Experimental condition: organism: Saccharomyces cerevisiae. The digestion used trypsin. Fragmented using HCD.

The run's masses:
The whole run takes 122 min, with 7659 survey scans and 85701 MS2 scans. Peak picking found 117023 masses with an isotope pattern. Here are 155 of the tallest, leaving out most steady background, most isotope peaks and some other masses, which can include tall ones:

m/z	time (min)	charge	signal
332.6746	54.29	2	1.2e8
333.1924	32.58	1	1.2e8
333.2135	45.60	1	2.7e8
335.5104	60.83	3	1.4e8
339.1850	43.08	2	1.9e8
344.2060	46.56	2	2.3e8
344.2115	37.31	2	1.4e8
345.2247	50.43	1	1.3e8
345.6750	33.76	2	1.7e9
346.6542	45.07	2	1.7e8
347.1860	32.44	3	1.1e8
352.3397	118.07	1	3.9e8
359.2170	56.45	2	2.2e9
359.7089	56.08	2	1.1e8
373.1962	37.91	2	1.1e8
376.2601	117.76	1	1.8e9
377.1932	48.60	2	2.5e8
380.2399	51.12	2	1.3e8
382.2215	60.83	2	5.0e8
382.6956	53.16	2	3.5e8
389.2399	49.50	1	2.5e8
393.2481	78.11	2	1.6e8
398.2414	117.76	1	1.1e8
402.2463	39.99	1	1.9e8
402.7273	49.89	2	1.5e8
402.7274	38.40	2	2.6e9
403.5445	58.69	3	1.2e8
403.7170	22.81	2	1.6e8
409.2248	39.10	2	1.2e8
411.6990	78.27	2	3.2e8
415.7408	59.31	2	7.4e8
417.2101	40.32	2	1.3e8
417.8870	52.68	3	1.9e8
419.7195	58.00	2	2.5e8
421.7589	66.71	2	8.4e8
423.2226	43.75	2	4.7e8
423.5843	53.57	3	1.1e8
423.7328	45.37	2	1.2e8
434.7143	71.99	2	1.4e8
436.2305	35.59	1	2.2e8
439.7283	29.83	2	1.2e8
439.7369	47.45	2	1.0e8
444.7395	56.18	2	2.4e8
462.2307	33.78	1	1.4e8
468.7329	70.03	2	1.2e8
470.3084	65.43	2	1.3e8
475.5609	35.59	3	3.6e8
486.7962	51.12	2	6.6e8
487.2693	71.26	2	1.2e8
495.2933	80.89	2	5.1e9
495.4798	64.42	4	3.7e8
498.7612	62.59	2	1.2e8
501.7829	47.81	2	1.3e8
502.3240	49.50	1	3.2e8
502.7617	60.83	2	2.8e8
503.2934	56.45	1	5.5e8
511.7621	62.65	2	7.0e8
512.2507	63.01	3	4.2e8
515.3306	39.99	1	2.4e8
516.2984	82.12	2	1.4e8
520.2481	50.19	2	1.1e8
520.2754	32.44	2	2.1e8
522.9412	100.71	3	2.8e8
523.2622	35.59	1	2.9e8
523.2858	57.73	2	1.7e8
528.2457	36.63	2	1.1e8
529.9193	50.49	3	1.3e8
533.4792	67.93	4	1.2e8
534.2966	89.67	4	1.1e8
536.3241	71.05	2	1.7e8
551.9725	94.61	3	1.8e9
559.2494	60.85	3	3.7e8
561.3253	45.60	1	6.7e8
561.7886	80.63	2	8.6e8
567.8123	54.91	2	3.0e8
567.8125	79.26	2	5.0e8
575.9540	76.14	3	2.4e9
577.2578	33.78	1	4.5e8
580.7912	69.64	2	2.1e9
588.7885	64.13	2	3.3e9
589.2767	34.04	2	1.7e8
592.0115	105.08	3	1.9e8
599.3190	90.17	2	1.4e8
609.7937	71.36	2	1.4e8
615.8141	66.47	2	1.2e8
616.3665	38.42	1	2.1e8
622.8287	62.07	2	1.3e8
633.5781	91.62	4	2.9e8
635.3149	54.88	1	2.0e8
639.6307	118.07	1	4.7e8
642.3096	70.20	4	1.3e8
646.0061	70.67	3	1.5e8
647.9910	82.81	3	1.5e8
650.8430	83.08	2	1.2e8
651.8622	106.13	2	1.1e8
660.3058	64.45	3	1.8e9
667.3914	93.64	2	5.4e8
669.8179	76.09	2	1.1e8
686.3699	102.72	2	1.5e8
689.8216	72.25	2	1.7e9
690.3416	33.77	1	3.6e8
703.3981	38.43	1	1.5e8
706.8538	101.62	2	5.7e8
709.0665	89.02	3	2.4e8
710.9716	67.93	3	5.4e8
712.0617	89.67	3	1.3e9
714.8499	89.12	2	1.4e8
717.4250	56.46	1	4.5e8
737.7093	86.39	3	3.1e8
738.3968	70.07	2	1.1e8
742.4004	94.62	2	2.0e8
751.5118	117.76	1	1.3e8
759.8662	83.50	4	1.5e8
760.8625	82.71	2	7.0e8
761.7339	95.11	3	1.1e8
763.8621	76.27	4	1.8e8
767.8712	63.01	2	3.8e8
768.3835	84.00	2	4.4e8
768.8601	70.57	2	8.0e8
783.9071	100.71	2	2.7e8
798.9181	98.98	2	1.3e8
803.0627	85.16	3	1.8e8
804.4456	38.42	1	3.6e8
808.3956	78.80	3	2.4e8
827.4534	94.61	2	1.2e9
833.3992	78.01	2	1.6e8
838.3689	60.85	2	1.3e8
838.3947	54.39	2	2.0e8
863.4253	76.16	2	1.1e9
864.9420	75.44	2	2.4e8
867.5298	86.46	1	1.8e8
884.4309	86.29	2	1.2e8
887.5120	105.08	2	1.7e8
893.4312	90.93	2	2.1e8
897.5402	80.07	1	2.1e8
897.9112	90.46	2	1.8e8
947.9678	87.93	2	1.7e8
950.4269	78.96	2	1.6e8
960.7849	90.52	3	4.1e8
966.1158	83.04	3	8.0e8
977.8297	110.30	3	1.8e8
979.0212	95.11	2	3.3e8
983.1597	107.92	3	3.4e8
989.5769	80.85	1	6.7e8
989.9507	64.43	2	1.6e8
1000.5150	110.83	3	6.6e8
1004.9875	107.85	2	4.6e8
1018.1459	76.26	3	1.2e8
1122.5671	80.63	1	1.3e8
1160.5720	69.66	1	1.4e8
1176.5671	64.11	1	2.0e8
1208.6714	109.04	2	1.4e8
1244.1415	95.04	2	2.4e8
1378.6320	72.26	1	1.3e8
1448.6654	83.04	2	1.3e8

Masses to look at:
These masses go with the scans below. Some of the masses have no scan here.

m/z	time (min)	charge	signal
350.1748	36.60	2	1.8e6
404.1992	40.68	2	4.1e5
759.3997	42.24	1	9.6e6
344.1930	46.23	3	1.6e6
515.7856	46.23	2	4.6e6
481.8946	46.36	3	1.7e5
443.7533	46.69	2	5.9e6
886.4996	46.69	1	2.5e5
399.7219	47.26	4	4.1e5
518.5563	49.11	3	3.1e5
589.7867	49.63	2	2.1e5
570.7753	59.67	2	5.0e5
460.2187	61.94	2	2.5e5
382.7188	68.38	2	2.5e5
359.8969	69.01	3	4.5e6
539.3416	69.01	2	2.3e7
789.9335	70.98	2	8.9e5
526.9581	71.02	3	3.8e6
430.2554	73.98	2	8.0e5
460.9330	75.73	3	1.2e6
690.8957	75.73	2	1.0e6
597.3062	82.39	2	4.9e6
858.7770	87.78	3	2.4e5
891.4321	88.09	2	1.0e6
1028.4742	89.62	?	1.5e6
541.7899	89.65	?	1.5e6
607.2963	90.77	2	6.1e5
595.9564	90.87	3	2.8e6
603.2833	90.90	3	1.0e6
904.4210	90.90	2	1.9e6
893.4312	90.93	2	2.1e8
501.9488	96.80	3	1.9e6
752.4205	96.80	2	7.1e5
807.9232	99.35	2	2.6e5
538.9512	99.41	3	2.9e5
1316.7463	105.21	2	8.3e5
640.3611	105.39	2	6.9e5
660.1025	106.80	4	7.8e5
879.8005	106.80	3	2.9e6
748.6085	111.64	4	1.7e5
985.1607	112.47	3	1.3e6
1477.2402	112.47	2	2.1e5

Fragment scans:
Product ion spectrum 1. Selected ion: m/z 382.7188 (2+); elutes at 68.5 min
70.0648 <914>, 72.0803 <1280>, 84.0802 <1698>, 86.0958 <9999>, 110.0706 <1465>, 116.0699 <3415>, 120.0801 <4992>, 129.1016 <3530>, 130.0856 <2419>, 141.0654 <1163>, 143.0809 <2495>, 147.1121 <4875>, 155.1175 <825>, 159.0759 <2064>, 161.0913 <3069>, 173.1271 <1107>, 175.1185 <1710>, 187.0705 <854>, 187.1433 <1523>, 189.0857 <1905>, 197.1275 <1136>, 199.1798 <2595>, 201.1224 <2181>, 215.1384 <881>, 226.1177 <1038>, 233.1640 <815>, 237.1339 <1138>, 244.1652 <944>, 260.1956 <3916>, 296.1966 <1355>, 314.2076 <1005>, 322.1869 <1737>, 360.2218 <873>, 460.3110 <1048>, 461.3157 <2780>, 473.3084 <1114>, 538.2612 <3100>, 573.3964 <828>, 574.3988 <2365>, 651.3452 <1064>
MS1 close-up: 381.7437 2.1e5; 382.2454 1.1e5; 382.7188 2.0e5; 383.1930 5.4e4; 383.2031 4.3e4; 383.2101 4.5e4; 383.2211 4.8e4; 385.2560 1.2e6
Peak labels: 147.1121 (y1 +K); 360.2218 (y3 +NV); 473.3084 (y4 +I); 129.1016 (y1-H2O); 130.0856 (y1-NH3); 72.0803 (immonium V); 84.0802 (immonium K-NH3); 86.0958 (immonium L/I); 120.0801 (immonium F)
Sequence: SGFINVK (fairly high)

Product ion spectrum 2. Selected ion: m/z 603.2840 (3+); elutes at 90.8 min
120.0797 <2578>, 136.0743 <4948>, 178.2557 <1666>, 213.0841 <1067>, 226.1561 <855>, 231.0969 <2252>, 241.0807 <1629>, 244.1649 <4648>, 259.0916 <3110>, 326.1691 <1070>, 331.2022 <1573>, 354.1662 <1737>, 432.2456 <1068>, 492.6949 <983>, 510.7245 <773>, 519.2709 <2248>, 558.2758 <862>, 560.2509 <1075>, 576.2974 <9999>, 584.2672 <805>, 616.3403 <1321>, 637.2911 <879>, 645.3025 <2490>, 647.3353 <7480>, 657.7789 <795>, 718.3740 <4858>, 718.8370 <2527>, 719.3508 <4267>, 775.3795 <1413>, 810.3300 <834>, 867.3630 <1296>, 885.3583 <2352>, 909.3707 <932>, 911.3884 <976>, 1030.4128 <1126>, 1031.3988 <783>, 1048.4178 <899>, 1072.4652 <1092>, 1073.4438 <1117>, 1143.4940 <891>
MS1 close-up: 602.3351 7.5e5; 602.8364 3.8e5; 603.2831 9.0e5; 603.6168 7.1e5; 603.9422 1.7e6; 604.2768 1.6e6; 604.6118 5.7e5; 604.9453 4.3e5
Peak labels: 244.1649 (y2 +PK); 331.2022 (y3 +S); 432.2456 (y4 +T); 519.2709 (y5 +S); 576.2974 (y6 +G); 647.3353 (y7 +A); 718.3740 (y8 +A); 560.2509 (y11(2+) +D(na)TY); 645.3025 (y13(2+) +GL); 718.8370 (y14(2+) +F); 775.3795 (y15(2+) +I); 259.0916 (b2 +EE); 226.1561 (y2-H2O); 241.0807 (b2-H2O); 354.1662 (b3-H2O); 1072.4652 (b9-H2O); 1143.4940 (b10-H2O); 231.0969 (a2); 120.0797 (immonium F); 136.0743 (immonium Y)
Sequence: EEIFGLDTYAAGSTSPK, carrying a sodium ion in place of a proton (+21.982 Da) at an undetermined site (fairly high)

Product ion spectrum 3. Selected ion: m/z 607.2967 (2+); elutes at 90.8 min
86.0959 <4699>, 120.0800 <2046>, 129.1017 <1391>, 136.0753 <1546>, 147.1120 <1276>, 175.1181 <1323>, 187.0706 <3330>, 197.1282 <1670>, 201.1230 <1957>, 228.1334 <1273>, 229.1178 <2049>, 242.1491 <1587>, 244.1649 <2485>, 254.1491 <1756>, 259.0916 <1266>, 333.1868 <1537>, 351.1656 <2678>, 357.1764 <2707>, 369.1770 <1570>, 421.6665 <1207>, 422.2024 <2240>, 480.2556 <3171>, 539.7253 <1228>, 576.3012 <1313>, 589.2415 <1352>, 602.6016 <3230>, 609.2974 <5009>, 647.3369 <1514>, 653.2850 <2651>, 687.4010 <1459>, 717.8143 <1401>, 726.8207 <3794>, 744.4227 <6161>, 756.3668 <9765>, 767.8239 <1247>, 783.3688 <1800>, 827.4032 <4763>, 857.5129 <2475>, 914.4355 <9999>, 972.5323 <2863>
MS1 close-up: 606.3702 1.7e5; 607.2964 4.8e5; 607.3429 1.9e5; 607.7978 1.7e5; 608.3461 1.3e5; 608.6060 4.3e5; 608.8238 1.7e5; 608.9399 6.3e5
Peak labels: 175.1181 (y1 +R); 333.1868 (y3 +AS); 480.2556 (y4 +F); 609.2974 (y5 +E); 756.3668 (y6 +F); 827.4032 (y7 +A); 914.4355 (y8 +S); 187.0706 (b2 +EG); 369.1770 (b4-H2O); 201.1230 (internal LS); 86.0959 (immonium L/I); 120.0800 (immonium F)
Sequence: EGLSAFEFASR (high)
Probable second peptide in the scan: GALDIGINLAEK [z=2] - 147.1120 (y1); 242.1491 (b3); 357.1764 (b4); 687.4010 (y6); 744.4227 (y7); 857.5129 (y8); 972.5323 (y9)

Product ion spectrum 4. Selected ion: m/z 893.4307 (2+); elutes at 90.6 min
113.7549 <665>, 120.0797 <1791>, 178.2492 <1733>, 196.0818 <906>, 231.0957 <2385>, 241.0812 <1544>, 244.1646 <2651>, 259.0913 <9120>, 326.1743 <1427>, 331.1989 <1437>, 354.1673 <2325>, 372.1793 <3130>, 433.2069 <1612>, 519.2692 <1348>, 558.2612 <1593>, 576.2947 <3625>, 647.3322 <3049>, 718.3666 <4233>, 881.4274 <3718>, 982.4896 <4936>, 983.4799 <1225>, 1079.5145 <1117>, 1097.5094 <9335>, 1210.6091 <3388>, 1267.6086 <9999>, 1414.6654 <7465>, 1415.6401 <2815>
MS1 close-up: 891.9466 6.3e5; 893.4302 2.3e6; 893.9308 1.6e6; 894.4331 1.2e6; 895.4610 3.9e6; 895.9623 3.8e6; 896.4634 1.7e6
Relative to scan 2, the neutral mass is about 21.98 Da lighter. Recurring here: scan 2's b2, y2, y3, y5, y6, y7 and y8.
Peak labels: 244.1646 (y2 +PK); 331.1989 (y3 +S); 519.2692 (y5 +ST); 576.2947 (y6 +G); 647.3322 (y7 +A); 718.3666 (y8 +A); 881.4274 (y9 +Y); 982.4896 (y10 +T); 1097.5094 (y11 +D); 1210.6091 (y12 +L); 1414.6654 (y14 +FG); 259.0913 (b2 +EE); 372.1793 (b3 +I); 1267.6086 (b12); 1079.5145 (y11-H2O); 241.0812 (b2-H2O); 354.1673 (b3-H2O); 558.2612 (b5-H2O); 231.0957 (a2); 433.2069 (internal FGLD); 120.0797 (immonium F)
Sequence: EEIFGLDTYAAGSTSPK (high)

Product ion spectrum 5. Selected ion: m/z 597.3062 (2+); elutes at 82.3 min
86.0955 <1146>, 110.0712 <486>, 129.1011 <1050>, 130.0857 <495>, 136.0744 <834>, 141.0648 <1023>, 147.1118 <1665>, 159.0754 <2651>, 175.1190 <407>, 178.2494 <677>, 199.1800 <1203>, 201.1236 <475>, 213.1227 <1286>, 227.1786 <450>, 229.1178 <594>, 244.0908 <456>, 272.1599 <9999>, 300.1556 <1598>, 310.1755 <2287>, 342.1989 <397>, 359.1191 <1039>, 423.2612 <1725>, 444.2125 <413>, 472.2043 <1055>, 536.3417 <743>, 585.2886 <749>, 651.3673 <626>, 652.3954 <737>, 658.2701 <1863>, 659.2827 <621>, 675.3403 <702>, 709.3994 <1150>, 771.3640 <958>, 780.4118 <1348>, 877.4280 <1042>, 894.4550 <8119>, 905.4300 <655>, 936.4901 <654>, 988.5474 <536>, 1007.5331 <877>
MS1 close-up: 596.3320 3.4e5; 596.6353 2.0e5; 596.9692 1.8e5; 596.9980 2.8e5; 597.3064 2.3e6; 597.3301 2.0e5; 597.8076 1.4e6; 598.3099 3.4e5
Peak labels: 147.1118 (y1 +K); 423.2612 (y3 +YL); 894.4550 (y7); 300.1556 (b3 +(ac)-VTG); 771.3640 (b7); 129.1011 (y1-H2O); 130.0857 (y1-NH3); 310.1755 (y5-NH3(2+)); 877.4280 (y7-NH3); 272.1599 (a3); 141.0648 (internal TG-H2O); 159.0754 (internal TG); 244.0908 (internal EN); 472.2043 (internal EENV); 86.0955 (immonium L/I); 136.0744 (immonium Y)
Sequence: (ac)-VTGEENVYLK (fairly high)

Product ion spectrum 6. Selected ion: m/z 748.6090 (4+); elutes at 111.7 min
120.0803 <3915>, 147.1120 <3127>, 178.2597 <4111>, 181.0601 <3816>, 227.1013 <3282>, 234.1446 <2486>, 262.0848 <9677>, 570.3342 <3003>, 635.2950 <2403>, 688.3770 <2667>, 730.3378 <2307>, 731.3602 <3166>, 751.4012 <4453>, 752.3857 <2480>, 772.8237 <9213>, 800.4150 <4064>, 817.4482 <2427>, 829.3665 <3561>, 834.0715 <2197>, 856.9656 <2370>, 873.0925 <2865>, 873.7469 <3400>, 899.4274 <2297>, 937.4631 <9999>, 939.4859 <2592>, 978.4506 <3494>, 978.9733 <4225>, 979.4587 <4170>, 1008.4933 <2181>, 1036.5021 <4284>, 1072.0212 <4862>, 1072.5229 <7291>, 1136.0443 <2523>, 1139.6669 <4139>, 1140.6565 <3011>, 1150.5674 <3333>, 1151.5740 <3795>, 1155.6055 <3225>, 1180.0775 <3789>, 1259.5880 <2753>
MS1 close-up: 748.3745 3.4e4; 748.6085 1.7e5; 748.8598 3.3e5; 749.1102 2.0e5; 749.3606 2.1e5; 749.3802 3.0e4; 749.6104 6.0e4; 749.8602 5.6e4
Peak labels: 147.1120 (y1 +K); 234.1446 (y2 +S); 751.4012 (y7); 937.4631 (y9 +GE); 1150.5674 (y12 +GGV); 1036.5021 (y20(2+)); 1072.0212 (y21(2+) +A); 1136.0443 (y22(2+) +Q); 262.0848 (b2 +NM[+15.9949]); 120.0803 (immonium F); 1072.5229 (y21(2+) 13C); 1151.5740 (y12 13C)
Sequence: NM(ox)ITGTSQADC(pam)AILIIAGGVGEFEAGISK with a calcium ion in place of two protons (+37.947 Da) (unlocalised) (low)

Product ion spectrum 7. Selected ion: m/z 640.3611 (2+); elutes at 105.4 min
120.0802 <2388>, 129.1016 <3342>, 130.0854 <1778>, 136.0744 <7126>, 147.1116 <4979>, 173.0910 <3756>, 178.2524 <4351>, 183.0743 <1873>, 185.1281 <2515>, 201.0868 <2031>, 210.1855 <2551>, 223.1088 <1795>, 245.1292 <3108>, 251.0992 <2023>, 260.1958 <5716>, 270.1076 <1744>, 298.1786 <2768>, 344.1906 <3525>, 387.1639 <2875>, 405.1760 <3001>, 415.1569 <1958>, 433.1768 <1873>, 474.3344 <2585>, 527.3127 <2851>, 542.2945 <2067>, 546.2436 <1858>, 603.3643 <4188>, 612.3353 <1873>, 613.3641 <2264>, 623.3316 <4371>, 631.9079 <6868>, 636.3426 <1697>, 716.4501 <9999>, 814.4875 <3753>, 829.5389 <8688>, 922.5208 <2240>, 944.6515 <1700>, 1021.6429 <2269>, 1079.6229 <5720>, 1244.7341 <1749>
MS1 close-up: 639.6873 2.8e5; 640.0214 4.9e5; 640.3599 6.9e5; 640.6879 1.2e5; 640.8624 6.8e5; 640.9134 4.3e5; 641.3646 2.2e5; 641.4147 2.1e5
Peak labels: 147.1116 (y1 +K); 260.1958 (y2 +L); 474.3344 (y4 +TI); 603.3643 (y5 +E); 716.4501 (y6 +L); 829.5389 (y7 +L); 1079.6229 (y9 +SY); 201.0868 (b2 +EA); 129.1016 (y1-H2O); 130.0854 (y1-NH3); 183.0743 (b2-H2O); 270.1076 (b3-H2O); 433.1768 (b4-H2O); 546.2436 (b5-H2O); 173.0910 (a2); 251.0992 (internal SY); 136.0744 (immonium Y)
Sequence: EASYLLETILK (high)

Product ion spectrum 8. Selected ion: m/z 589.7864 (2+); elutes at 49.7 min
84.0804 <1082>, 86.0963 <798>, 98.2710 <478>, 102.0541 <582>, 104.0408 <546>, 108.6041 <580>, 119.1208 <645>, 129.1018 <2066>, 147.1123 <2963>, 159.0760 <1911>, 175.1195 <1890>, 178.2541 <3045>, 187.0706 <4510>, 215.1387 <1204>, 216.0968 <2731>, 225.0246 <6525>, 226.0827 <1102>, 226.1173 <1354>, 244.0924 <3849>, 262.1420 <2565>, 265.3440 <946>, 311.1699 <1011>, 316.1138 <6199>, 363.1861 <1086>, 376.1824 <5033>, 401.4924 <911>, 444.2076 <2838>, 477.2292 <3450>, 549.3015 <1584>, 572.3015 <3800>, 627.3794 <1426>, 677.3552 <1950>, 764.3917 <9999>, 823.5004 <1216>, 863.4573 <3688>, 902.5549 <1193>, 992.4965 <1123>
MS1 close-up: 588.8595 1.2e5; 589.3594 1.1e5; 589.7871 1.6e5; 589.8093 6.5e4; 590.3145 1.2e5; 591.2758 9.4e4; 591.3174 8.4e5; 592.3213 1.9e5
Peak labels: 175.1195 (y1 +R); 549.3015 (y5); 677.3552 (y6 +Q); 764.3917 (y7 +S); 863.4573 (y8 +V); 992.4965 (y9 +E); 187.0706 (b2 +DA); 316.1138 (b3 +E); 159.0760 (a2); 444.2076 (internal EVSQ); 86.0963 (immonium L/I); 102.0541 (immonium E)
Sequence: DAEVSQSSSIR (high)

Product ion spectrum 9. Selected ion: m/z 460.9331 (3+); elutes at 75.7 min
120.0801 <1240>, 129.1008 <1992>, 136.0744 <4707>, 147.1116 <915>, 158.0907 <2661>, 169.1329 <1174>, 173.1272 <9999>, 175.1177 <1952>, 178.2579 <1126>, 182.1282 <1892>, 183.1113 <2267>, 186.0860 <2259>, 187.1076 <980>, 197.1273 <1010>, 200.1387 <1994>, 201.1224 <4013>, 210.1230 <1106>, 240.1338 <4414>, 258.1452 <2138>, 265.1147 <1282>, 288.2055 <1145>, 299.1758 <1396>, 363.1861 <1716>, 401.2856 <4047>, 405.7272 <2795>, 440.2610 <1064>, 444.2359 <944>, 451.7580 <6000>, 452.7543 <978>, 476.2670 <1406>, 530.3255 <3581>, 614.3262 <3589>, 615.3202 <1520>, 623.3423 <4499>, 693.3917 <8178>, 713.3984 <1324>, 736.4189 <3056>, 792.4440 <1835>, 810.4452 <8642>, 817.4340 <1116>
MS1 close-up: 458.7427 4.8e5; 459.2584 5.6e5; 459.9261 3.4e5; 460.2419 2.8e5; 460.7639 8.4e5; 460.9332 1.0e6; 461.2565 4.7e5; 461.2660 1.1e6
Peak labels: 147.1116 (y1 +K); 614.3262 (y6); 713.3984 (y7 +V); 810.4452 (y8 +P); 405.7272 (y8(2+)); 201.1224 (b2 +SL); 129.1008 (y1-H2O); 792.4440 (y8-H2O); 183.1113 (b2-H2O); 173.1272 (a2); 240.1338 (internal ASV-H2O); 258.1452 (internal ASV)
Sequence: SLASVLPVAASHTK (fairly high)

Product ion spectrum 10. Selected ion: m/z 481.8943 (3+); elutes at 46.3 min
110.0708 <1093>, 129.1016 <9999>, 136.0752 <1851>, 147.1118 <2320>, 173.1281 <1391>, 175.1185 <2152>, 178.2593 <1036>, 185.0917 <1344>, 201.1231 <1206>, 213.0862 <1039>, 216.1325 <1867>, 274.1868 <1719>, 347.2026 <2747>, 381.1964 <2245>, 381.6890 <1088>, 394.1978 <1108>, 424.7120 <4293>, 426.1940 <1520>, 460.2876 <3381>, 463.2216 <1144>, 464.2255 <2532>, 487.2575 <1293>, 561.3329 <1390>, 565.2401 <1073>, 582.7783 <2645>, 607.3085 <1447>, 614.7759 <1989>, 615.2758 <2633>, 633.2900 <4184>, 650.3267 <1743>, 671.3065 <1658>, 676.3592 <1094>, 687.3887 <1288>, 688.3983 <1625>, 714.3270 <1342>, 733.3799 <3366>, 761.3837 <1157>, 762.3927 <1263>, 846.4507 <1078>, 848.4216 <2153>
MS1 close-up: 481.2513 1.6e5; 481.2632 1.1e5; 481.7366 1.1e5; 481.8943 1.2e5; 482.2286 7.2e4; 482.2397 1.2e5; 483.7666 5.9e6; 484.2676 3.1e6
Peak labels: 175.1185 (y1 +R); 714.3270 (y5); 426.1940 (y6(2+) +H); 565.2401 (y8(2+) +DY); 614.7759 (y9(2+) +V); 216.1325 (b2 +SK); 650.3267 (y5-CH4SO); 394.1978 (y6-CH4SO(2+)); 582.7783 (y9-CH4SO(2+)); 110.0708 (immonium H); 136.0752 (immonium Y); 615.2758 (y9(2+) 13C)
Sequence: SKVDYHYQTM(ox)R (high)

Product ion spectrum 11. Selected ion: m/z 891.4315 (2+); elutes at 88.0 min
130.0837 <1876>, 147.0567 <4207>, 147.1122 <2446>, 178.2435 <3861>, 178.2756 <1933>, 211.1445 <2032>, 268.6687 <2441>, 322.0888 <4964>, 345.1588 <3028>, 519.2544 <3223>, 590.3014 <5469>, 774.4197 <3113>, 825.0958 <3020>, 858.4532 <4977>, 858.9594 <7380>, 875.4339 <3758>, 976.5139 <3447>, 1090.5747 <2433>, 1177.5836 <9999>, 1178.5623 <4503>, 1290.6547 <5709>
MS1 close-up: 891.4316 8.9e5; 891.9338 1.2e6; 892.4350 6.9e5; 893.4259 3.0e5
Peak labels: 147.1122 (y1 +K); 519.2544 (y4 +DAW); 590.3014 (y5 +A); 774.4197 (y7 +AI); 976.5139 (y9 +TT); 1177.5836 (y11 +SN); 1290.6547 (y12 +L); 345.1588 (b3 +AVC[+71.0371]); 130.0837 (y1-NH3); 322.0888 (internal C[+71.0371]M[+15.9949])
Sequence: AVC[+71.0371]M[+15.9949]LSNTTAIADAWK (fairly high)

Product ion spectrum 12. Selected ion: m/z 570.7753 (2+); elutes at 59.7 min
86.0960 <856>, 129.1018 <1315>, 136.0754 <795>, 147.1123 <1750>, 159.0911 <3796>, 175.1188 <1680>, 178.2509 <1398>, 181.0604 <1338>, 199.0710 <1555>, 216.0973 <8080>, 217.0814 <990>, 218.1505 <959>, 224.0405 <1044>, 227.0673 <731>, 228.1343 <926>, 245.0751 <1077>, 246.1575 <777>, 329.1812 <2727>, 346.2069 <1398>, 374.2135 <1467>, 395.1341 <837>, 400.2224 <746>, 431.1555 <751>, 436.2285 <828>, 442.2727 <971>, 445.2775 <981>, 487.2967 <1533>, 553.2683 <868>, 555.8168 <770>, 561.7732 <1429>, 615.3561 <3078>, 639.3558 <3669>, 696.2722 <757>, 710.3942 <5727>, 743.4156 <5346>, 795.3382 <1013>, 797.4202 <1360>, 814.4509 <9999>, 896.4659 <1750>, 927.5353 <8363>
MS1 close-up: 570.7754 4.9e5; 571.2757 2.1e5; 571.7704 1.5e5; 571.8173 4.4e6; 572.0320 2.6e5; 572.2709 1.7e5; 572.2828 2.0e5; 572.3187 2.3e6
Peak labels: 147.1123 (y1 +K); 346.2069 (y3 +AQ); 445.2775 (y4 +V); 639.3558 (y6 +GH); 710.3942 (y7 +A); 896.4659 (y8 +W); 245.0751 (b2 +(ac)-DS); 431.1555 (b3 +W); 696.2722 (b6 +AGH); 795.3382 (b7 +V); 129.1018 (y1-H2O); 329.1812 (y3-NH3); 227.0673 (b2-H2O); 217.0814 (a2); 561.7732 (precursor-H2O(2+)); 436.2285 (internal HVAQ); 159.0911 (immonium W)
Sequence: (ac)-DSWAGHVAQK (medium)

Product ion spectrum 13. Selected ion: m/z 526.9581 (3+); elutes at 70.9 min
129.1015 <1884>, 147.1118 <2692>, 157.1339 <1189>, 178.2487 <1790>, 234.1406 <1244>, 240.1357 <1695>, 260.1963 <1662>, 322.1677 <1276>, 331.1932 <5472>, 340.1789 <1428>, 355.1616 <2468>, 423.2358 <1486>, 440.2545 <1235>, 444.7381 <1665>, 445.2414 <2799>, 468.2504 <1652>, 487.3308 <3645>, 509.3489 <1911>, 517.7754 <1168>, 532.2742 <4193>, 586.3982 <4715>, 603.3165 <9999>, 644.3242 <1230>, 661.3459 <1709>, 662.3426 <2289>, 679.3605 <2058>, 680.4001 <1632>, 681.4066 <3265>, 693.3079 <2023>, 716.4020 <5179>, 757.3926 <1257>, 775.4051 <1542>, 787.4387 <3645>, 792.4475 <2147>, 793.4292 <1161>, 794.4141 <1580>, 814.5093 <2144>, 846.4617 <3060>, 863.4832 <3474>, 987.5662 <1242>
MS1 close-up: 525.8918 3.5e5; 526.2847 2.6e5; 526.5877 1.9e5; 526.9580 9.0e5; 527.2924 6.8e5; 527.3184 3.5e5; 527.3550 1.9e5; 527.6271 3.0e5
Peak labels: 147.1118 (y1 +K); 234.1406 (y2 +S); 331.1932 (y3 +P); 445.2414 (y4 +N); 532.2742 (y5 +S); 603.3165 (y6 +A); 716.4020 (y7 +I); 787.4387 (y8 +A); 987.5662 (y10 +SI); 679.3605 (b6); 340.1789 (b6(2+)); 792.4475 (b7 +I); 863.4832 (b8 +A); 661.3459 (b6-H2O); 662.3426 (b6-NH3); 775.4051 (b7-NH3); 846.4617 (b8-NH3); 423.2358 (b8-H2O(2+))
Sequence: QNLHVSIAIASNPSK (high)

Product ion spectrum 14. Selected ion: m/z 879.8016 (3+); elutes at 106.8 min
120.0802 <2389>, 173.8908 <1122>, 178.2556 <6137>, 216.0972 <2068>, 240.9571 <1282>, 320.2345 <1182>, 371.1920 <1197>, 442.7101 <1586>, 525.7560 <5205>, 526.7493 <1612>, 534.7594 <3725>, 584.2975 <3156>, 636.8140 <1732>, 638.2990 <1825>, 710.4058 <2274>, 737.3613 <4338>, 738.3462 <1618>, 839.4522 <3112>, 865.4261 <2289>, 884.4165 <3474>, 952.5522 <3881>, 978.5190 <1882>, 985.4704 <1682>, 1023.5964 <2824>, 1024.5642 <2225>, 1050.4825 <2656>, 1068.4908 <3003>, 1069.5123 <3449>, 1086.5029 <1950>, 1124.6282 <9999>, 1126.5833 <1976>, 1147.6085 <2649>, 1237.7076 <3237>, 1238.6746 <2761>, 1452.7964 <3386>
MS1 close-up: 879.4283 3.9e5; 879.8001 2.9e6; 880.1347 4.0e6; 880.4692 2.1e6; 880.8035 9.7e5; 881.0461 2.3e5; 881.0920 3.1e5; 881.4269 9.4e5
Peak labels: 710.4058 (y6); 839.4522 (y7 +E); 952.5522 (y8 +L); 1023.5964 (y9 +A); 1124.6282 (y10 +T); 1237.7076 (y11 +I); 1452.7964 (y13 +SQ); 638.2990 (b7); 737.3613 (b8 +V); 884.4165 (b9 +F); 442.7101 (b9(2+)); 985.4704 (b10 +T); 1086.5029 (b11 +T); 636.8140 (b13(2+) +VS); 1068.4908 (b11-H2O); 534.7594 (b11-H2O(2+)); 584.2975 (b12-H2O(2+)); 216.0972 (internal SQ); 120.0802 (immonium F)
Sequence: AAAHTADVFTTVSQITALEAEHLLK (high)

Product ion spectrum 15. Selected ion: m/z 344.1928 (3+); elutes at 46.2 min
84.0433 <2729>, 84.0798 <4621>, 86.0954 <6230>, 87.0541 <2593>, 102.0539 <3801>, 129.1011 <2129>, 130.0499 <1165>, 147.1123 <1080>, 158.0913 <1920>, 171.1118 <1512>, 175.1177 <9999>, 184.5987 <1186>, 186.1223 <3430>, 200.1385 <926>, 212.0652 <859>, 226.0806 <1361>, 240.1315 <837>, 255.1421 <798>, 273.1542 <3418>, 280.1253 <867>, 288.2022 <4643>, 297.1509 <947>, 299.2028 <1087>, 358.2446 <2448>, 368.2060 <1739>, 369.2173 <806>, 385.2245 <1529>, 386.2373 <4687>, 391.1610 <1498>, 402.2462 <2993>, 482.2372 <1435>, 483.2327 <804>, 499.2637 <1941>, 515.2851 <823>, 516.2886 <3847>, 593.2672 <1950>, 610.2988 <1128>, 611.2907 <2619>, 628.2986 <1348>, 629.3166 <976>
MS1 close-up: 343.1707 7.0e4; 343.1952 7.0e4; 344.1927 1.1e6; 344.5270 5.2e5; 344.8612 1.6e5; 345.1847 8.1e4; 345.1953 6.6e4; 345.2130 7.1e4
Peak labels: 175.1177 (y1 +R); 288.2022 (y2 +I); 402.2462 (y3 +N); 516.2886 (y4 +N); 186.1223 (b2 +KG); 273.1542 (b3 +S); 386.2373 (b4 +L); 515.2851 (b5 +E); 629.3166 (b6 +N); 158.0913 (y1-NH3); 385.2245 (y3-NH3); 499.2637 (y4-NH3); 628.2986 (y5-NH3); 255.1421 (b3-H2O); 369.2173 (b4-NH3); 358.2446 (a4); 84.0433 (immonium E-H2O); 84.0798 (immonium K-NH3); 86.0954 (immonium L/I); 87.0541 (immonium N); 102.0539 (immonium E)
Sequence: KGSLENNIR (high)

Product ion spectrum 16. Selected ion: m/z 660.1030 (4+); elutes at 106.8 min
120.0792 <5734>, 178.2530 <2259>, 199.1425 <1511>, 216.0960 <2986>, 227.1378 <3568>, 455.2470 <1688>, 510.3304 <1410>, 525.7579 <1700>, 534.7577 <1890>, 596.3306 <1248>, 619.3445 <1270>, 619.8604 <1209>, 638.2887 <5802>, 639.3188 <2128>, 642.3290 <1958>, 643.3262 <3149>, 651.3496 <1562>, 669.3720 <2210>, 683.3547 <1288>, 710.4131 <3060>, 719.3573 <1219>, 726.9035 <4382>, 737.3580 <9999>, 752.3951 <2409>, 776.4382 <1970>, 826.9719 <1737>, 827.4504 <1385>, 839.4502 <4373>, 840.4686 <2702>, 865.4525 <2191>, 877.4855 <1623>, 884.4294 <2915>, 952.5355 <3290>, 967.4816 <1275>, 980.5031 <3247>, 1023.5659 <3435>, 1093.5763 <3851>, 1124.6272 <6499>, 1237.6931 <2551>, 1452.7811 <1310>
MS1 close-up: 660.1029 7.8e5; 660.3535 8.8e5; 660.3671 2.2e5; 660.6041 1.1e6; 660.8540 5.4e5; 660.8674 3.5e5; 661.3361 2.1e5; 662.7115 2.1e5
Same neutral mass as scan 14, at another charge and at about the same time. Recurring here: that scan's b8, b9, y6, y7, y8, y10, y11 and y13.
Peak labels: 510.3304 (y4); 710.4131 (y6 +AE); 839.4502 (y7 +E); 952.5355 (y8 +L); 1023.5659 (y9 +A); 1124.6272 (y10 +T); 1237.6931 (y11 +I); 1452.7811 (y13 +SQ); 726.9035 (y13(2+)); 776.4382 (y14(2+) +V); 826.9719 (y15(2+) +T); 877.4855 (y16(2+) +T); 1093.5763 (y20(2+)); 638.2887 (b7); 737.3580 (b8 +V); 884.4294 (b9 +F); 719.3573 (b8-H2O); 967.4816 (b10-H2O); 534.7577 (b11-H2O(2+)); 216.0960 (internal SQ); 120.0792 (immonium F)
Sequence: AAAHTADVFTTVSQITALEAEHLLK (high)

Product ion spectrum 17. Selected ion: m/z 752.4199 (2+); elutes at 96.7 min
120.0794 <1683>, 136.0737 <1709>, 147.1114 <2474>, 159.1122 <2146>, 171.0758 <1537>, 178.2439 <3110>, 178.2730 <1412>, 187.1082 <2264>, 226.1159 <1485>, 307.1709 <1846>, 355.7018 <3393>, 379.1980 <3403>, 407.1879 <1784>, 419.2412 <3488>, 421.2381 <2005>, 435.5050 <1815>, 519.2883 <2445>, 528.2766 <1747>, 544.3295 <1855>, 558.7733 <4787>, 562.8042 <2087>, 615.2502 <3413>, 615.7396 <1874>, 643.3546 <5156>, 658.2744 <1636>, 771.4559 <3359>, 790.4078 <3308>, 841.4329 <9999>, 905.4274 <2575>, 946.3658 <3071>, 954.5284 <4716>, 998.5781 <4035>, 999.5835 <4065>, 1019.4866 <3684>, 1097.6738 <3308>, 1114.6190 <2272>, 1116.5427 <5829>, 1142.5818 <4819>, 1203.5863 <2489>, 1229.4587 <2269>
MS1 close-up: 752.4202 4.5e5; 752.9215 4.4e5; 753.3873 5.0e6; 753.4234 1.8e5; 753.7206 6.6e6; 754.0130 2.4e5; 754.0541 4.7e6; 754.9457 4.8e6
Peak labels: 147.1114 (y1 +K); 544.3295 (y4 +FLH); 771.4559 (y6 +VQ); 998.5781 (y8 +NI); 187.1082 (b2 +VS); 407.1879 (b4 +GY); 226.1159 (b3-H2O); 159.1122 (a2); 379.1980 (a4); 120.0794 (immonium F); 136.0737 (immonium Y); 999.5835 (y8 13C)
Sequence: VSGYVNIVQFLHK (high)

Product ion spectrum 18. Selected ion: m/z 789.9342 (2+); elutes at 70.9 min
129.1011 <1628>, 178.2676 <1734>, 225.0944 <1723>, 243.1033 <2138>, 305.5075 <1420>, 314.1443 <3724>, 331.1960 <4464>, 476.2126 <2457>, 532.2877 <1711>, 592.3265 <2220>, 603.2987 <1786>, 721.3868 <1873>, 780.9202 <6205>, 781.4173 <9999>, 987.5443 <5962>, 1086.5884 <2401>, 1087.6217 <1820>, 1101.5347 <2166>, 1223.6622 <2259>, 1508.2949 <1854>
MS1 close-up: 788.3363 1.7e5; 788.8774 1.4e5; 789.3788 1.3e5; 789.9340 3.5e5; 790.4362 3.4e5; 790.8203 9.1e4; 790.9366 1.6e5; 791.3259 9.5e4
Peak labels: 331.1960 (y3 +PSK); 603.2987 (y6 +ASN); 987.5443 (y10); 1223.6622 (y12 +HV); 592.3265 (b5); 129.1011 (y1-H2O); 225.0944 (b2-H2O); 780.9202 (precursor-H2O(2+)); 781.4173 (precursor-NH3(2+))
Sequence: QNLHVSIAIASNPSK (fairly high)

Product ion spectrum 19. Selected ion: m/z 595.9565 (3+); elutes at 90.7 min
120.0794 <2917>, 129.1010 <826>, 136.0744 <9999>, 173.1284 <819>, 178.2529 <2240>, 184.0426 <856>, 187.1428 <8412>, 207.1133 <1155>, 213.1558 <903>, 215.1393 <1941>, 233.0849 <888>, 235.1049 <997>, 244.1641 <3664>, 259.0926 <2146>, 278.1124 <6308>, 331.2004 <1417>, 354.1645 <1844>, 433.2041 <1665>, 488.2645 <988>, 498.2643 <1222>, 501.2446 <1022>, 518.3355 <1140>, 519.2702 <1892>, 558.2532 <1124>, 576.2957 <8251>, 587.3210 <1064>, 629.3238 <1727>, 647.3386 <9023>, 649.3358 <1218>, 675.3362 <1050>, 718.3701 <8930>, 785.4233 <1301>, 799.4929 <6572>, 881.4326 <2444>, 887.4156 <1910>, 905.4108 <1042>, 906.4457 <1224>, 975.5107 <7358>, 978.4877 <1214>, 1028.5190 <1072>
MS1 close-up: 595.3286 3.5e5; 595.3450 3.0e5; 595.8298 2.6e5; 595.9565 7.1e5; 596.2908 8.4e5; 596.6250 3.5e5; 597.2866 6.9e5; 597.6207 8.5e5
Same neutral mass as scan 4, at another charge and at about the same time. The peaks in common include scan 4's b2, y2, y3, y5, y6, y7, y8 and y9.
Peak labels: 244.1641 (y2 +PK); 331.2004 (y3 +S); 519.2702 (y5 +ST); 576.2957 (y6 +G); 647.3386 (y7 +A); 718.3701 (y8 +A); 881.4326 (y9 +Y); 259.0926 (b2 +EE); 905.4108 (b8); 129.1010 (y1-H2O); 629.3238 (y7-H2O); 354.1645 (b3-H2O); 558.2532 (b5-H2O); 887.4156 (b8-H2O); 207.1133 (internal YA-CO); 235.1049 (internal YA); 433.2041 (internal FGLD); 120.0794 (immonium F); 136.0744 (immonium Y)
Sequence: EEIFGLDTYAAGSTSPK (high)

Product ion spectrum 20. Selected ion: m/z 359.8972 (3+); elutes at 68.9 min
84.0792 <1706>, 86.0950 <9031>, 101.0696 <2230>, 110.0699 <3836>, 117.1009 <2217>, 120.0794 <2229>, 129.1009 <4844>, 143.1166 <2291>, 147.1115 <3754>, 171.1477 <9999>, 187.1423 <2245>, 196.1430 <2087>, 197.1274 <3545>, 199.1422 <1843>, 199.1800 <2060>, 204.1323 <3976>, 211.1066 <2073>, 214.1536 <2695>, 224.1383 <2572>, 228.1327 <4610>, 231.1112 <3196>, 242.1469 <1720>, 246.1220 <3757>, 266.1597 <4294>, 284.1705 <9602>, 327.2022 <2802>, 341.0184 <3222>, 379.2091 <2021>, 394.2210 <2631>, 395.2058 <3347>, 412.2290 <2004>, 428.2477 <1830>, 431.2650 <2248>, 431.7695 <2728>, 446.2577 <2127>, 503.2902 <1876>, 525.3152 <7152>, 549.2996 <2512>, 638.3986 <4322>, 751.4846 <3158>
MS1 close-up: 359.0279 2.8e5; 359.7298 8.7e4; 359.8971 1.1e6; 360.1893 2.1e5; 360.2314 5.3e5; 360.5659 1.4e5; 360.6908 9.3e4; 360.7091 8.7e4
Peak labels: 147.1115 (y1 +K); 284.1705 (y2 +H); 412.2290 (y3 +Q); 525.3152 (y4 +L); 638.3986 (y5 +I); 751.4846 (y6 +L); 199.1422 (b2 +VV); 327.2022 (b3 +Q); 129.1009 (y1-H2O); 266.1597 (y2-H2O); 394.2210 (y3-H2O); 395.2058 (y3-NH3); 431.7695 (y7-NH3(2+)); 171.1477 (a2); 214.1536 (internal QL-CO); 228.1327 (internal VQ); 242.1469 (internal QL); 379.2091 (internal LQH); 84.0792 (immonium K-NH3); 86.0950 (immonium L/I); 101.0696 (immonium Q); 110.0699 (immonium H)
Sequence: VVQLILQHK (high)

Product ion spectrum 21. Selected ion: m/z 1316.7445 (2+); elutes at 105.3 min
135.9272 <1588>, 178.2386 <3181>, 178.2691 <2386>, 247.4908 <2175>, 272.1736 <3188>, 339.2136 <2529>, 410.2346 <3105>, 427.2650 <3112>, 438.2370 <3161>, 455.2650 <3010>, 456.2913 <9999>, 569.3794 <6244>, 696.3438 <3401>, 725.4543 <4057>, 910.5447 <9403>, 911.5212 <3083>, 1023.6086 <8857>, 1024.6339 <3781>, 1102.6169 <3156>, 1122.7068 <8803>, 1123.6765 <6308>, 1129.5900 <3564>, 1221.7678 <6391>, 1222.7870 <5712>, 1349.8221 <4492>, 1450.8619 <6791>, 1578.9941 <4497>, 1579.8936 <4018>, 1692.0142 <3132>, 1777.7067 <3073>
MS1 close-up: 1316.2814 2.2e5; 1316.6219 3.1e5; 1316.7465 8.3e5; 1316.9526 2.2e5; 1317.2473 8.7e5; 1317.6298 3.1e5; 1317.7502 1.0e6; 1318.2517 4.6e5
Peak labels: 456.2913 (y4); 569.3794 (y5 +L); 725.4543 (y7 +GV); 910.5447 (y9 +NA); 1122.7068 (y11 +VI); 1221.7678 (y12 +V); 1349.8221 (y13 +Q); 1450.8619 (y14 +T); 1692.0142 (y16 +LQ); 455.2650 (b5); 438.2370 (b5-NH3); 427.2650 (a5)
Sequence: AVGNIVTGNDLQTQVVINAGVLPALR (fairly high)

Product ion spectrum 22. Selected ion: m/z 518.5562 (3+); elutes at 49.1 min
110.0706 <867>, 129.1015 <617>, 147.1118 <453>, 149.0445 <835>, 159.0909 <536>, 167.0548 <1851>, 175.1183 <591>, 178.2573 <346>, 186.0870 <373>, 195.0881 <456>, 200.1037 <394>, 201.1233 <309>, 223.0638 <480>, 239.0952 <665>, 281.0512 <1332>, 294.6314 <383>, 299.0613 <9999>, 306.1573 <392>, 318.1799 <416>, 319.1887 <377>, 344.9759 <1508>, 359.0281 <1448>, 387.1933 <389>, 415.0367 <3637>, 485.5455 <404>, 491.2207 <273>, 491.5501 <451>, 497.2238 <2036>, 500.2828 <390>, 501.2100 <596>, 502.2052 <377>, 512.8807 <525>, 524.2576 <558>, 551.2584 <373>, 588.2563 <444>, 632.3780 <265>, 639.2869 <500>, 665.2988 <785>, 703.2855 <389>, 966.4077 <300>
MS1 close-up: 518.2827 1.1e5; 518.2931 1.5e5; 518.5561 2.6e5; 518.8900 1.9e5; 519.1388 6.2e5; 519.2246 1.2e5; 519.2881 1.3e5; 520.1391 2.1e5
Peak labels: 175.1183 (y1 +R); 588.2563 (y4 +HM(ox)E); 294.6314 (y4(2+)); 703.2855 (y5 +D); 502.2052 (y7(2+) +NW); 195.0881 (b2 +HG); 551.2584 (b5 +QVE); 665.2988 (b6 +N); 966.4077 (b8 +WD); 524.2576 (y4-CH4SO); 639.2869 (y5-CH4SO); 497.2238 (precursor-CH4SO(3+)); 512.8807 (precursor-NH3(3+)); 110.0706 (immonium H); 159.0909 (immonium W)
Sequence: HGQVENWDHM(ox)ER (high)

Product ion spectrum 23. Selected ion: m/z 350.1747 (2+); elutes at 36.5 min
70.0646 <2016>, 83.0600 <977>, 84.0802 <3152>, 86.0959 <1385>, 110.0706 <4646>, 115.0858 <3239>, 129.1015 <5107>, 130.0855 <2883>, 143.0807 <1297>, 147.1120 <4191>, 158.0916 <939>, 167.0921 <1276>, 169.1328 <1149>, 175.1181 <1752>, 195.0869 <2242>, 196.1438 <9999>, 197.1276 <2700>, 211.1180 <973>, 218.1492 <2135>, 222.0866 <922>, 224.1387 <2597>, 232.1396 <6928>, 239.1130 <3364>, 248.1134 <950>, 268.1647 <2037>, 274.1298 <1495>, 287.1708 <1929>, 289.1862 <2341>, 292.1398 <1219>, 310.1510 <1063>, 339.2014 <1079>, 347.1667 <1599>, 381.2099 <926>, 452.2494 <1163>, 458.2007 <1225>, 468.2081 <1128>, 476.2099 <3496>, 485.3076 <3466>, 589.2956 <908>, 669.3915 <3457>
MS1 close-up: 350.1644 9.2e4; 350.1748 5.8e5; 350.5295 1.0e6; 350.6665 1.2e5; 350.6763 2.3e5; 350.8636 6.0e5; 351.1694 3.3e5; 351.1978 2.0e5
Peak labels: 175.1181 (y1 +R); 232.1396 (y2 +G); 347.1667 (y3 +D); 468.2081 (b5); 158.0916 (y1-NH3); 70.0646 (immonium P)
Sequence: SPAPDGR (fairly high)

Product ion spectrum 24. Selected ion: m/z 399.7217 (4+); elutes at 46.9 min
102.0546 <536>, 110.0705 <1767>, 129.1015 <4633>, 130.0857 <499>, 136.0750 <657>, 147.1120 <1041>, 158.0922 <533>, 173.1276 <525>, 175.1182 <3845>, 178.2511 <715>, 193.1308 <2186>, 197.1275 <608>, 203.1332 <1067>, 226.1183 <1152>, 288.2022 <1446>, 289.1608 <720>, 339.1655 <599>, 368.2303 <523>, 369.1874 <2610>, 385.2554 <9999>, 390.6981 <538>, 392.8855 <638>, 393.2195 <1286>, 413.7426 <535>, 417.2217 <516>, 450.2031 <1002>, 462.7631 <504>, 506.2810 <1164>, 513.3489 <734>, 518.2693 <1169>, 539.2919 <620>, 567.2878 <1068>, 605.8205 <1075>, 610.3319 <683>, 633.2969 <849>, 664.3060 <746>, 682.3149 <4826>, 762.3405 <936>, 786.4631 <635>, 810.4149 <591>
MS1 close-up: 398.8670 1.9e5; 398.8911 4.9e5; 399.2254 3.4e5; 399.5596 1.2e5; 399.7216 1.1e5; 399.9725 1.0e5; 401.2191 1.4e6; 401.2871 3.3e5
Peak labels: -
Sequence: unassigned

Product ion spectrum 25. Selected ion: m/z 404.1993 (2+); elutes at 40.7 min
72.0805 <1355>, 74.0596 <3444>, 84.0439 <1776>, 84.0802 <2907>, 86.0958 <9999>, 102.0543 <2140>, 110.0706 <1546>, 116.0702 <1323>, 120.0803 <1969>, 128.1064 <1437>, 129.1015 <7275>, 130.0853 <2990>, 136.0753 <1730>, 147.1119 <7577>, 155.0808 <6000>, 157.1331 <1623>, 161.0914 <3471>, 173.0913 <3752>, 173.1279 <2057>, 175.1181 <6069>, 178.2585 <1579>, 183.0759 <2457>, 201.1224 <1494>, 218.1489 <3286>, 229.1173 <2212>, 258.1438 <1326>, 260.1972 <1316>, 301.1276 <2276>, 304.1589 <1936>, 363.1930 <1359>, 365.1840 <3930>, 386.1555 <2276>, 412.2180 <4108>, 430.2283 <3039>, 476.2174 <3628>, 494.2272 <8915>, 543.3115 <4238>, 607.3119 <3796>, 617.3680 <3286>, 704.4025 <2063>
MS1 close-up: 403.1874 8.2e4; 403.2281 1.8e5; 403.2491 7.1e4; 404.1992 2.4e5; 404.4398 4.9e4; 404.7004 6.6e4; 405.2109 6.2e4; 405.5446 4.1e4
Peak labels: 147.1119 (y1 +K); 218.1489 (y2 +A); 365.1840 (y3 +M(ox)); 494.2272 (y4 +E); 607.3119 (y5 +L); 304.1589 (y5(2+)); 129.1015 (y1-H2O); 130.0853 (y1-NH3); 201.1224 (y2-NH3); 430.2283 (y4-CH4SO); 476.2174 (y4-H2O); 543.3115 (y5-CH4SO); 183.0759 (b2-H2O); 102.0543 (a1); 173.0913 (a2); 84.0439 (immonium E-H2O); 84.0802 (immonium K-NH3); 86.0958 (immonium L/I)
Sequence: EALEM(ox)AK (high)

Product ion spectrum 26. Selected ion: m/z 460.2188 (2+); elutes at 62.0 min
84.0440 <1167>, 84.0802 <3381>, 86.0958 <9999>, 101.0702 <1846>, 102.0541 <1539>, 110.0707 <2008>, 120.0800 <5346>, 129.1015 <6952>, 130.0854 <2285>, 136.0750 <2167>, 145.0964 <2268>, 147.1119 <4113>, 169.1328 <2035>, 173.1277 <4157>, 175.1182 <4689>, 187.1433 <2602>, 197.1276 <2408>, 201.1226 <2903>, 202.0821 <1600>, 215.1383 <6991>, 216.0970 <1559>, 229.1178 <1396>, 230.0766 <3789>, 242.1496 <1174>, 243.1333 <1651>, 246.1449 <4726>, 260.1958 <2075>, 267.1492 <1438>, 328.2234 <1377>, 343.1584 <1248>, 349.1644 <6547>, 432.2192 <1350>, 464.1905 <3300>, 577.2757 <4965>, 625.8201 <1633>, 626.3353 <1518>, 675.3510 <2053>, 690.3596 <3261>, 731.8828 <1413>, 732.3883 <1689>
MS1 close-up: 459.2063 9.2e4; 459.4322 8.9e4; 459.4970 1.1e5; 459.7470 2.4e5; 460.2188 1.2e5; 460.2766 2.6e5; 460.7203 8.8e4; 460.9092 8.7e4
Peak labels: 175.1182 (y1 +R); 349.1644 (y2 +C[+71.0371]); 464.1905 (y3 +D); 577.2757 (y4 +I); 690.3596 (y5 +L); 230.0766 (b2 +ND); 343.1584 (b3 +L); 202.0821 (a2); 86.0958 (immonium L/I)
Sequence: NDLIDC[+71.0371]R (fairly high)

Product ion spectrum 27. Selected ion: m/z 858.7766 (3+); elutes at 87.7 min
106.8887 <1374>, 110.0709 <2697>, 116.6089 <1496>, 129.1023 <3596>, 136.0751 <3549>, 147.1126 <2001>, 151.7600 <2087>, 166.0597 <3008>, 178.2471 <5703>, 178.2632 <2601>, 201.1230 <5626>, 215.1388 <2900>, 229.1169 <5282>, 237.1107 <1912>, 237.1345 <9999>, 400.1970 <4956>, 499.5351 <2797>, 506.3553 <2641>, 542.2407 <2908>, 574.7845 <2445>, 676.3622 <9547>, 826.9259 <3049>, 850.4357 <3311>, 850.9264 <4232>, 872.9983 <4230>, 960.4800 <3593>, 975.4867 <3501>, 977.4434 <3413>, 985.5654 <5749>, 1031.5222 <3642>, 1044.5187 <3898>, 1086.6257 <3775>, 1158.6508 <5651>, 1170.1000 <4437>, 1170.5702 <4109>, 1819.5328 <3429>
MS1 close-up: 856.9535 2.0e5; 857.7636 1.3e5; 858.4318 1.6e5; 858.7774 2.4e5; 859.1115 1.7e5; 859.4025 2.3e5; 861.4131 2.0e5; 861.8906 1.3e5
Peak labels: 147.1126 (y1 +K); 676.3622 (y6); 985.5654 (y9 +PLV); 1086.6257 (y10 +T); 1031.5222 (y18(2+)); 237.1345 (b2 +VH); 400.1970 (b3 +Y); 129.1023 (y1-H2O); 110.0709 (immonium H); 136.0751 (immonium Y)
Sequence: VHYLNPDHEFVHTPLVPFAVDK (fairly high)

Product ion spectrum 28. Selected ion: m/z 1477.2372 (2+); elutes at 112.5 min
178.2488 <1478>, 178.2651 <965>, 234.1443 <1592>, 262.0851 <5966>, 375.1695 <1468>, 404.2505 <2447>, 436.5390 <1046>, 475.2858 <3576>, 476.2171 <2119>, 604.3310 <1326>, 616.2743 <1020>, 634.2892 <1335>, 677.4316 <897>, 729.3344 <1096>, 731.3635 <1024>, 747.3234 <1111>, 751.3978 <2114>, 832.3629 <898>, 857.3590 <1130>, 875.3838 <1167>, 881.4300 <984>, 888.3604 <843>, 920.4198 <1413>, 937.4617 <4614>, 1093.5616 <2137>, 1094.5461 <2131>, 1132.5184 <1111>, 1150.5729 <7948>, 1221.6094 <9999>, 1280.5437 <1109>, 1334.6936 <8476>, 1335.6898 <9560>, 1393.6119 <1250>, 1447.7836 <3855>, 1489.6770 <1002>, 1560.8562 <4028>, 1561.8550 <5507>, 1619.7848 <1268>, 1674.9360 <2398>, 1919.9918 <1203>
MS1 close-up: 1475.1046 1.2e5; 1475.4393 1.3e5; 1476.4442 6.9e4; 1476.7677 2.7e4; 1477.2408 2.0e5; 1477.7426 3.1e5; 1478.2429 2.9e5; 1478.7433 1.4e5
Peak labels: 234.1443 (y2 +SK); 404.2505 (y4 +GI); 475.2858 (y5 +A); 604.3310 (y6 +E); 751.3978 (y7 +F); 937.4617 (y9 +GE); 1093.5616 (y11 +GV); 1150.5729 (y12 +G); 1221.6094 (y13 +A); 1334.6936 (y14 +I); 1447.7836 (y15 +I); 1560.8562 (y16 +L); 262.0851 (b2 +NM[+15.9949]); 375.1695 (b3 +I); 476.2171 (b4 +T); 634.2892 (b6 +GT); 920.4198 (b9 +SQA); 1393.6119 (b13); 1619.7848 (b15 +LI); 616.2743 (b6-H2O); 1489.6770 (b14-NH3); 1335.6898 (y14 13C); 1561.8550 (y16 13C)
Sequence: NM[+15.9949]ITGTSQADC[+71.0371]AILIIAGGVGEFEAGISK (fairly high)

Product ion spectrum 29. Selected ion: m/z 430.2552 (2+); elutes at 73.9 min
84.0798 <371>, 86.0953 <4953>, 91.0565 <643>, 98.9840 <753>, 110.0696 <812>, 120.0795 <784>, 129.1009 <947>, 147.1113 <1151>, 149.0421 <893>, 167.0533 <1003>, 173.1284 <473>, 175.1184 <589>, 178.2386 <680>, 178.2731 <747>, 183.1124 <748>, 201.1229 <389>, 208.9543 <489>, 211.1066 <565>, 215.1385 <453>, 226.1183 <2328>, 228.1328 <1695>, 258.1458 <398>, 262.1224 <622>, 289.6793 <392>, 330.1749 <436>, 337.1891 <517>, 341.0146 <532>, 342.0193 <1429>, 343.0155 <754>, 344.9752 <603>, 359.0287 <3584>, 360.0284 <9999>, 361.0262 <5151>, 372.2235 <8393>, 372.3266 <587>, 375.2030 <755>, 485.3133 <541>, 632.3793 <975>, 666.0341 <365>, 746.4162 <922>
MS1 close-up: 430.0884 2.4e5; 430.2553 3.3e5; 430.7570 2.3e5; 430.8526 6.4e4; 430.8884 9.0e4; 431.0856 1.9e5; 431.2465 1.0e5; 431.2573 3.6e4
Peak labels: 147.1113 (y1 +K); 372.2235 (y3 +PQ); 485.3133 (y4 +I); 632.3793 (y5 +F); 746.4162 (y6 +N); 228.1328 (b2 +IN); 375.2030 (b3 +F); 129.1009 (y1-H2O); 258.1458 (y2-NH3); 211.1066 (b2-NH3); 84.0798 (immonium K-NH3); 86.0953 (immonium L/I); 120.0795 (immonium F)
Sequence: INFIPQK (high)

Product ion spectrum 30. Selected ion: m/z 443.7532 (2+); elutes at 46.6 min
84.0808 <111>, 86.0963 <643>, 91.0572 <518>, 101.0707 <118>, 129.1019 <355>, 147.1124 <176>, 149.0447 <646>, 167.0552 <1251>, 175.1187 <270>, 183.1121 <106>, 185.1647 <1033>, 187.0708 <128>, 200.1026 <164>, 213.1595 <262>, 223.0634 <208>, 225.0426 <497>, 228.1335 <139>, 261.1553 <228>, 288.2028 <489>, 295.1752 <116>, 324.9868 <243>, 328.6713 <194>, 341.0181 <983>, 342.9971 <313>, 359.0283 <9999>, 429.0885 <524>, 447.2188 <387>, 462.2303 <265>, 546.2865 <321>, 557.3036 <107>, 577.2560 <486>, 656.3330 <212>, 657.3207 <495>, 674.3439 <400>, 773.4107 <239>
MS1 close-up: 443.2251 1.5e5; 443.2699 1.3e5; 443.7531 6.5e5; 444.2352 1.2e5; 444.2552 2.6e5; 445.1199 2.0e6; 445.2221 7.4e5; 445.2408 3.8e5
Peak labels: 147.1124 (y1 +K); 261.1553 (y2 +N); 447.2188 (y4 +GE); 546.2865 (y5 +V); 674.3439 (y6 +Q); 773.4107 (y7 +V); 213.1595 (b2 +IV); 129.1019 (y1-H2O); 656.3330 (y6-H2O); 657.3207 (y6-NH3); 328.6713 (y6-H2O(2+)); 185.1647 (a2); 84.0808 (immonium K-NH3); 86.0963 (immonium L/I); 101.0707 (immonium Q)
Sequence: IVQVGENK (high)

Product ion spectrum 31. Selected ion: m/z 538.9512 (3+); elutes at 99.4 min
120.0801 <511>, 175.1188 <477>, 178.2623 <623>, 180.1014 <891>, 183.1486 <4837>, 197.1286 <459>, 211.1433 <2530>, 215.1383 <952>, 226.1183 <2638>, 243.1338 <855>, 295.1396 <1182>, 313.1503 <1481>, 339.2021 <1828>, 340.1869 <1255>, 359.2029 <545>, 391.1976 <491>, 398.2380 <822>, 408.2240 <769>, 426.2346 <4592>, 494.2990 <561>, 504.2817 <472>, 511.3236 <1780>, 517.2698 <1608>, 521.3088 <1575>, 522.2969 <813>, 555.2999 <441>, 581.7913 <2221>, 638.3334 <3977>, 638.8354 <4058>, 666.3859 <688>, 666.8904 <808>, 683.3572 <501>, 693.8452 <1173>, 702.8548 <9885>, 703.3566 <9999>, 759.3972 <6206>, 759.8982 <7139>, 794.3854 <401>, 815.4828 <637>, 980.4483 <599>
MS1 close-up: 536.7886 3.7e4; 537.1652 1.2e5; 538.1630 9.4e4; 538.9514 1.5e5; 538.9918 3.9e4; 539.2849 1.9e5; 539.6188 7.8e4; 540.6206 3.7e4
Peak labels: 175.1188 (y1 +R); 359.2029 (y3 +PS); 517.2698 (y8(2+)); 581.7913 (y9(2+) +E); 638.3334 (y10(2+) +I); 702.8548 (y11(2+) +E); 759.3972 (y12(2+) +L); 211.1433 (b2 +PL); 340.1869 (b3 +E); 555.2999 (y5-NH3); 683.3572 (y6-NH3); 693.8452 (y11-H2O(2+)); 183.1486 (a2); 215.1383 (internal LE-CO); 243.1338 (internal LE); 120.0801 (immonium F); 638.8354 (y10(2+) 13C); 703.3566 (y11(2+) 13C); 759.8982 (y12(2+) 13C)
Sequence: PLEIEFWQGRPSR (high)

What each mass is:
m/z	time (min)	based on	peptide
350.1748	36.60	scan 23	SPAPDGR
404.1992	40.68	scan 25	EALEM(ox)AK
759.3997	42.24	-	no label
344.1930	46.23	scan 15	KGSLENNIR
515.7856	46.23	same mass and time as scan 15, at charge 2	KGSLENNIR
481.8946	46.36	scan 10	SKVDYHYQTM(ox)R
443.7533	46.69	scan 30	IVQVGENK
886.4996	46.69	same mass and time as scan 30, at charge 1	IVQVGENK
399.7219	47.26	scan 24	no label
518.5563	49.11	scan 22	HGQVENWDHM(ox)ER
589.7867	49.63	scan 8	DAEVSQSSSIR
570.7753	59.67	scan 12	(ac)-DSWAGHVAQK (uncertain)
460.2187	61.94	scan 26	NDLIDC[+71.0371]R
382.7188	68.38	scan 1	SGFINVK
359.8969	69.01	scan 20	VVQLILQHK
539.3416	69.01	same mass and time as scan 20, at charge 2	VVQLILQHK
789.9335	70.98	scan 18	QNLHVSIAIASNPSK
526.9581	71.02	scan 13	QNLHVSIAIASNPSK
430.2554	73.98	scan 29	INFIPQK
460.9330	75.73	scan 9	SLASVLPVAASHTK
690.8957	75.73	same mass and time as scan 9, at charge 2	SLASVLPVAASHTK
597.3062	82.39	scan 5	(ac)-VTGEENVYLK
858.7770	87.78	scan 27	VHYLNPDHEFVHTPLVPFAVDK
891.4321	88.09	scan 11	AVC[+71.0371]M[+15.9949]LSNTTAIADAWK
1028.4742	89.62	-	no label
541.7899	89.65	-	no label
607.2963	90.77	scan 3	EGLSAFEFASR
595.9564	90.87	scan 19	EEIFGLDTYAAGSTSPK
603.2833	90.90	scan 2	EEIFGLDTYAAGSTSPK plus a sodium ion in place of a proton (+21.982 Da), site not determined
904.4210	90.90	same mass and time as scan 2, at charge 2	EEIFGLDTYAAGSTSPK with a sodium ion in place of a proton (+21.982 Da); the site is not settled
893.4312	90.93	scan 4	EEIFGLDTYAAGSTSPK
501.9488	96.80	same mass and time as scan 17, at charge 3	VSGYVNIVQFLHK
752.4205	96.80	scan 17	VSGYVNIVQFLHK
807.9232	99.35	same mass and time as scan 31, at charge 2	PLEIEFWQGRPSR
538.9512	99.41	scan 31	PLEIEFWQGRPSR
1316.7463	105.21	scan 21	AVGNIVTGNDLQTQVVINAGVLPALR
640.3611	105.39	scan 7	EASYLLETILK
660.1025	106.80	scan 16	AAAHTADVFTTVSQITALEAEHLLK
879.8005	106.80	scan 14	AAAHTADVFTTVSQITALEAEHLLK
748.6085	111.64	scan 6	NM(ox)ITGTSQADC(pam)AILIIAGGVGEFEAGISK, carrying a calcium ion in place of two protons (+37.947 Da) at an undetermined site (only a guess)
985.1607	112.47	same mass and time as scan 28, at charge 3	NM[+15.9949]ITGTSQADC[+71.0371]AILIIAGGVGEFEAGISK
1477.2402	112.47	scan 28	NM[+15.9949]ITGTSQADC[+71.0371]AILIIAGGVGEFEAGISK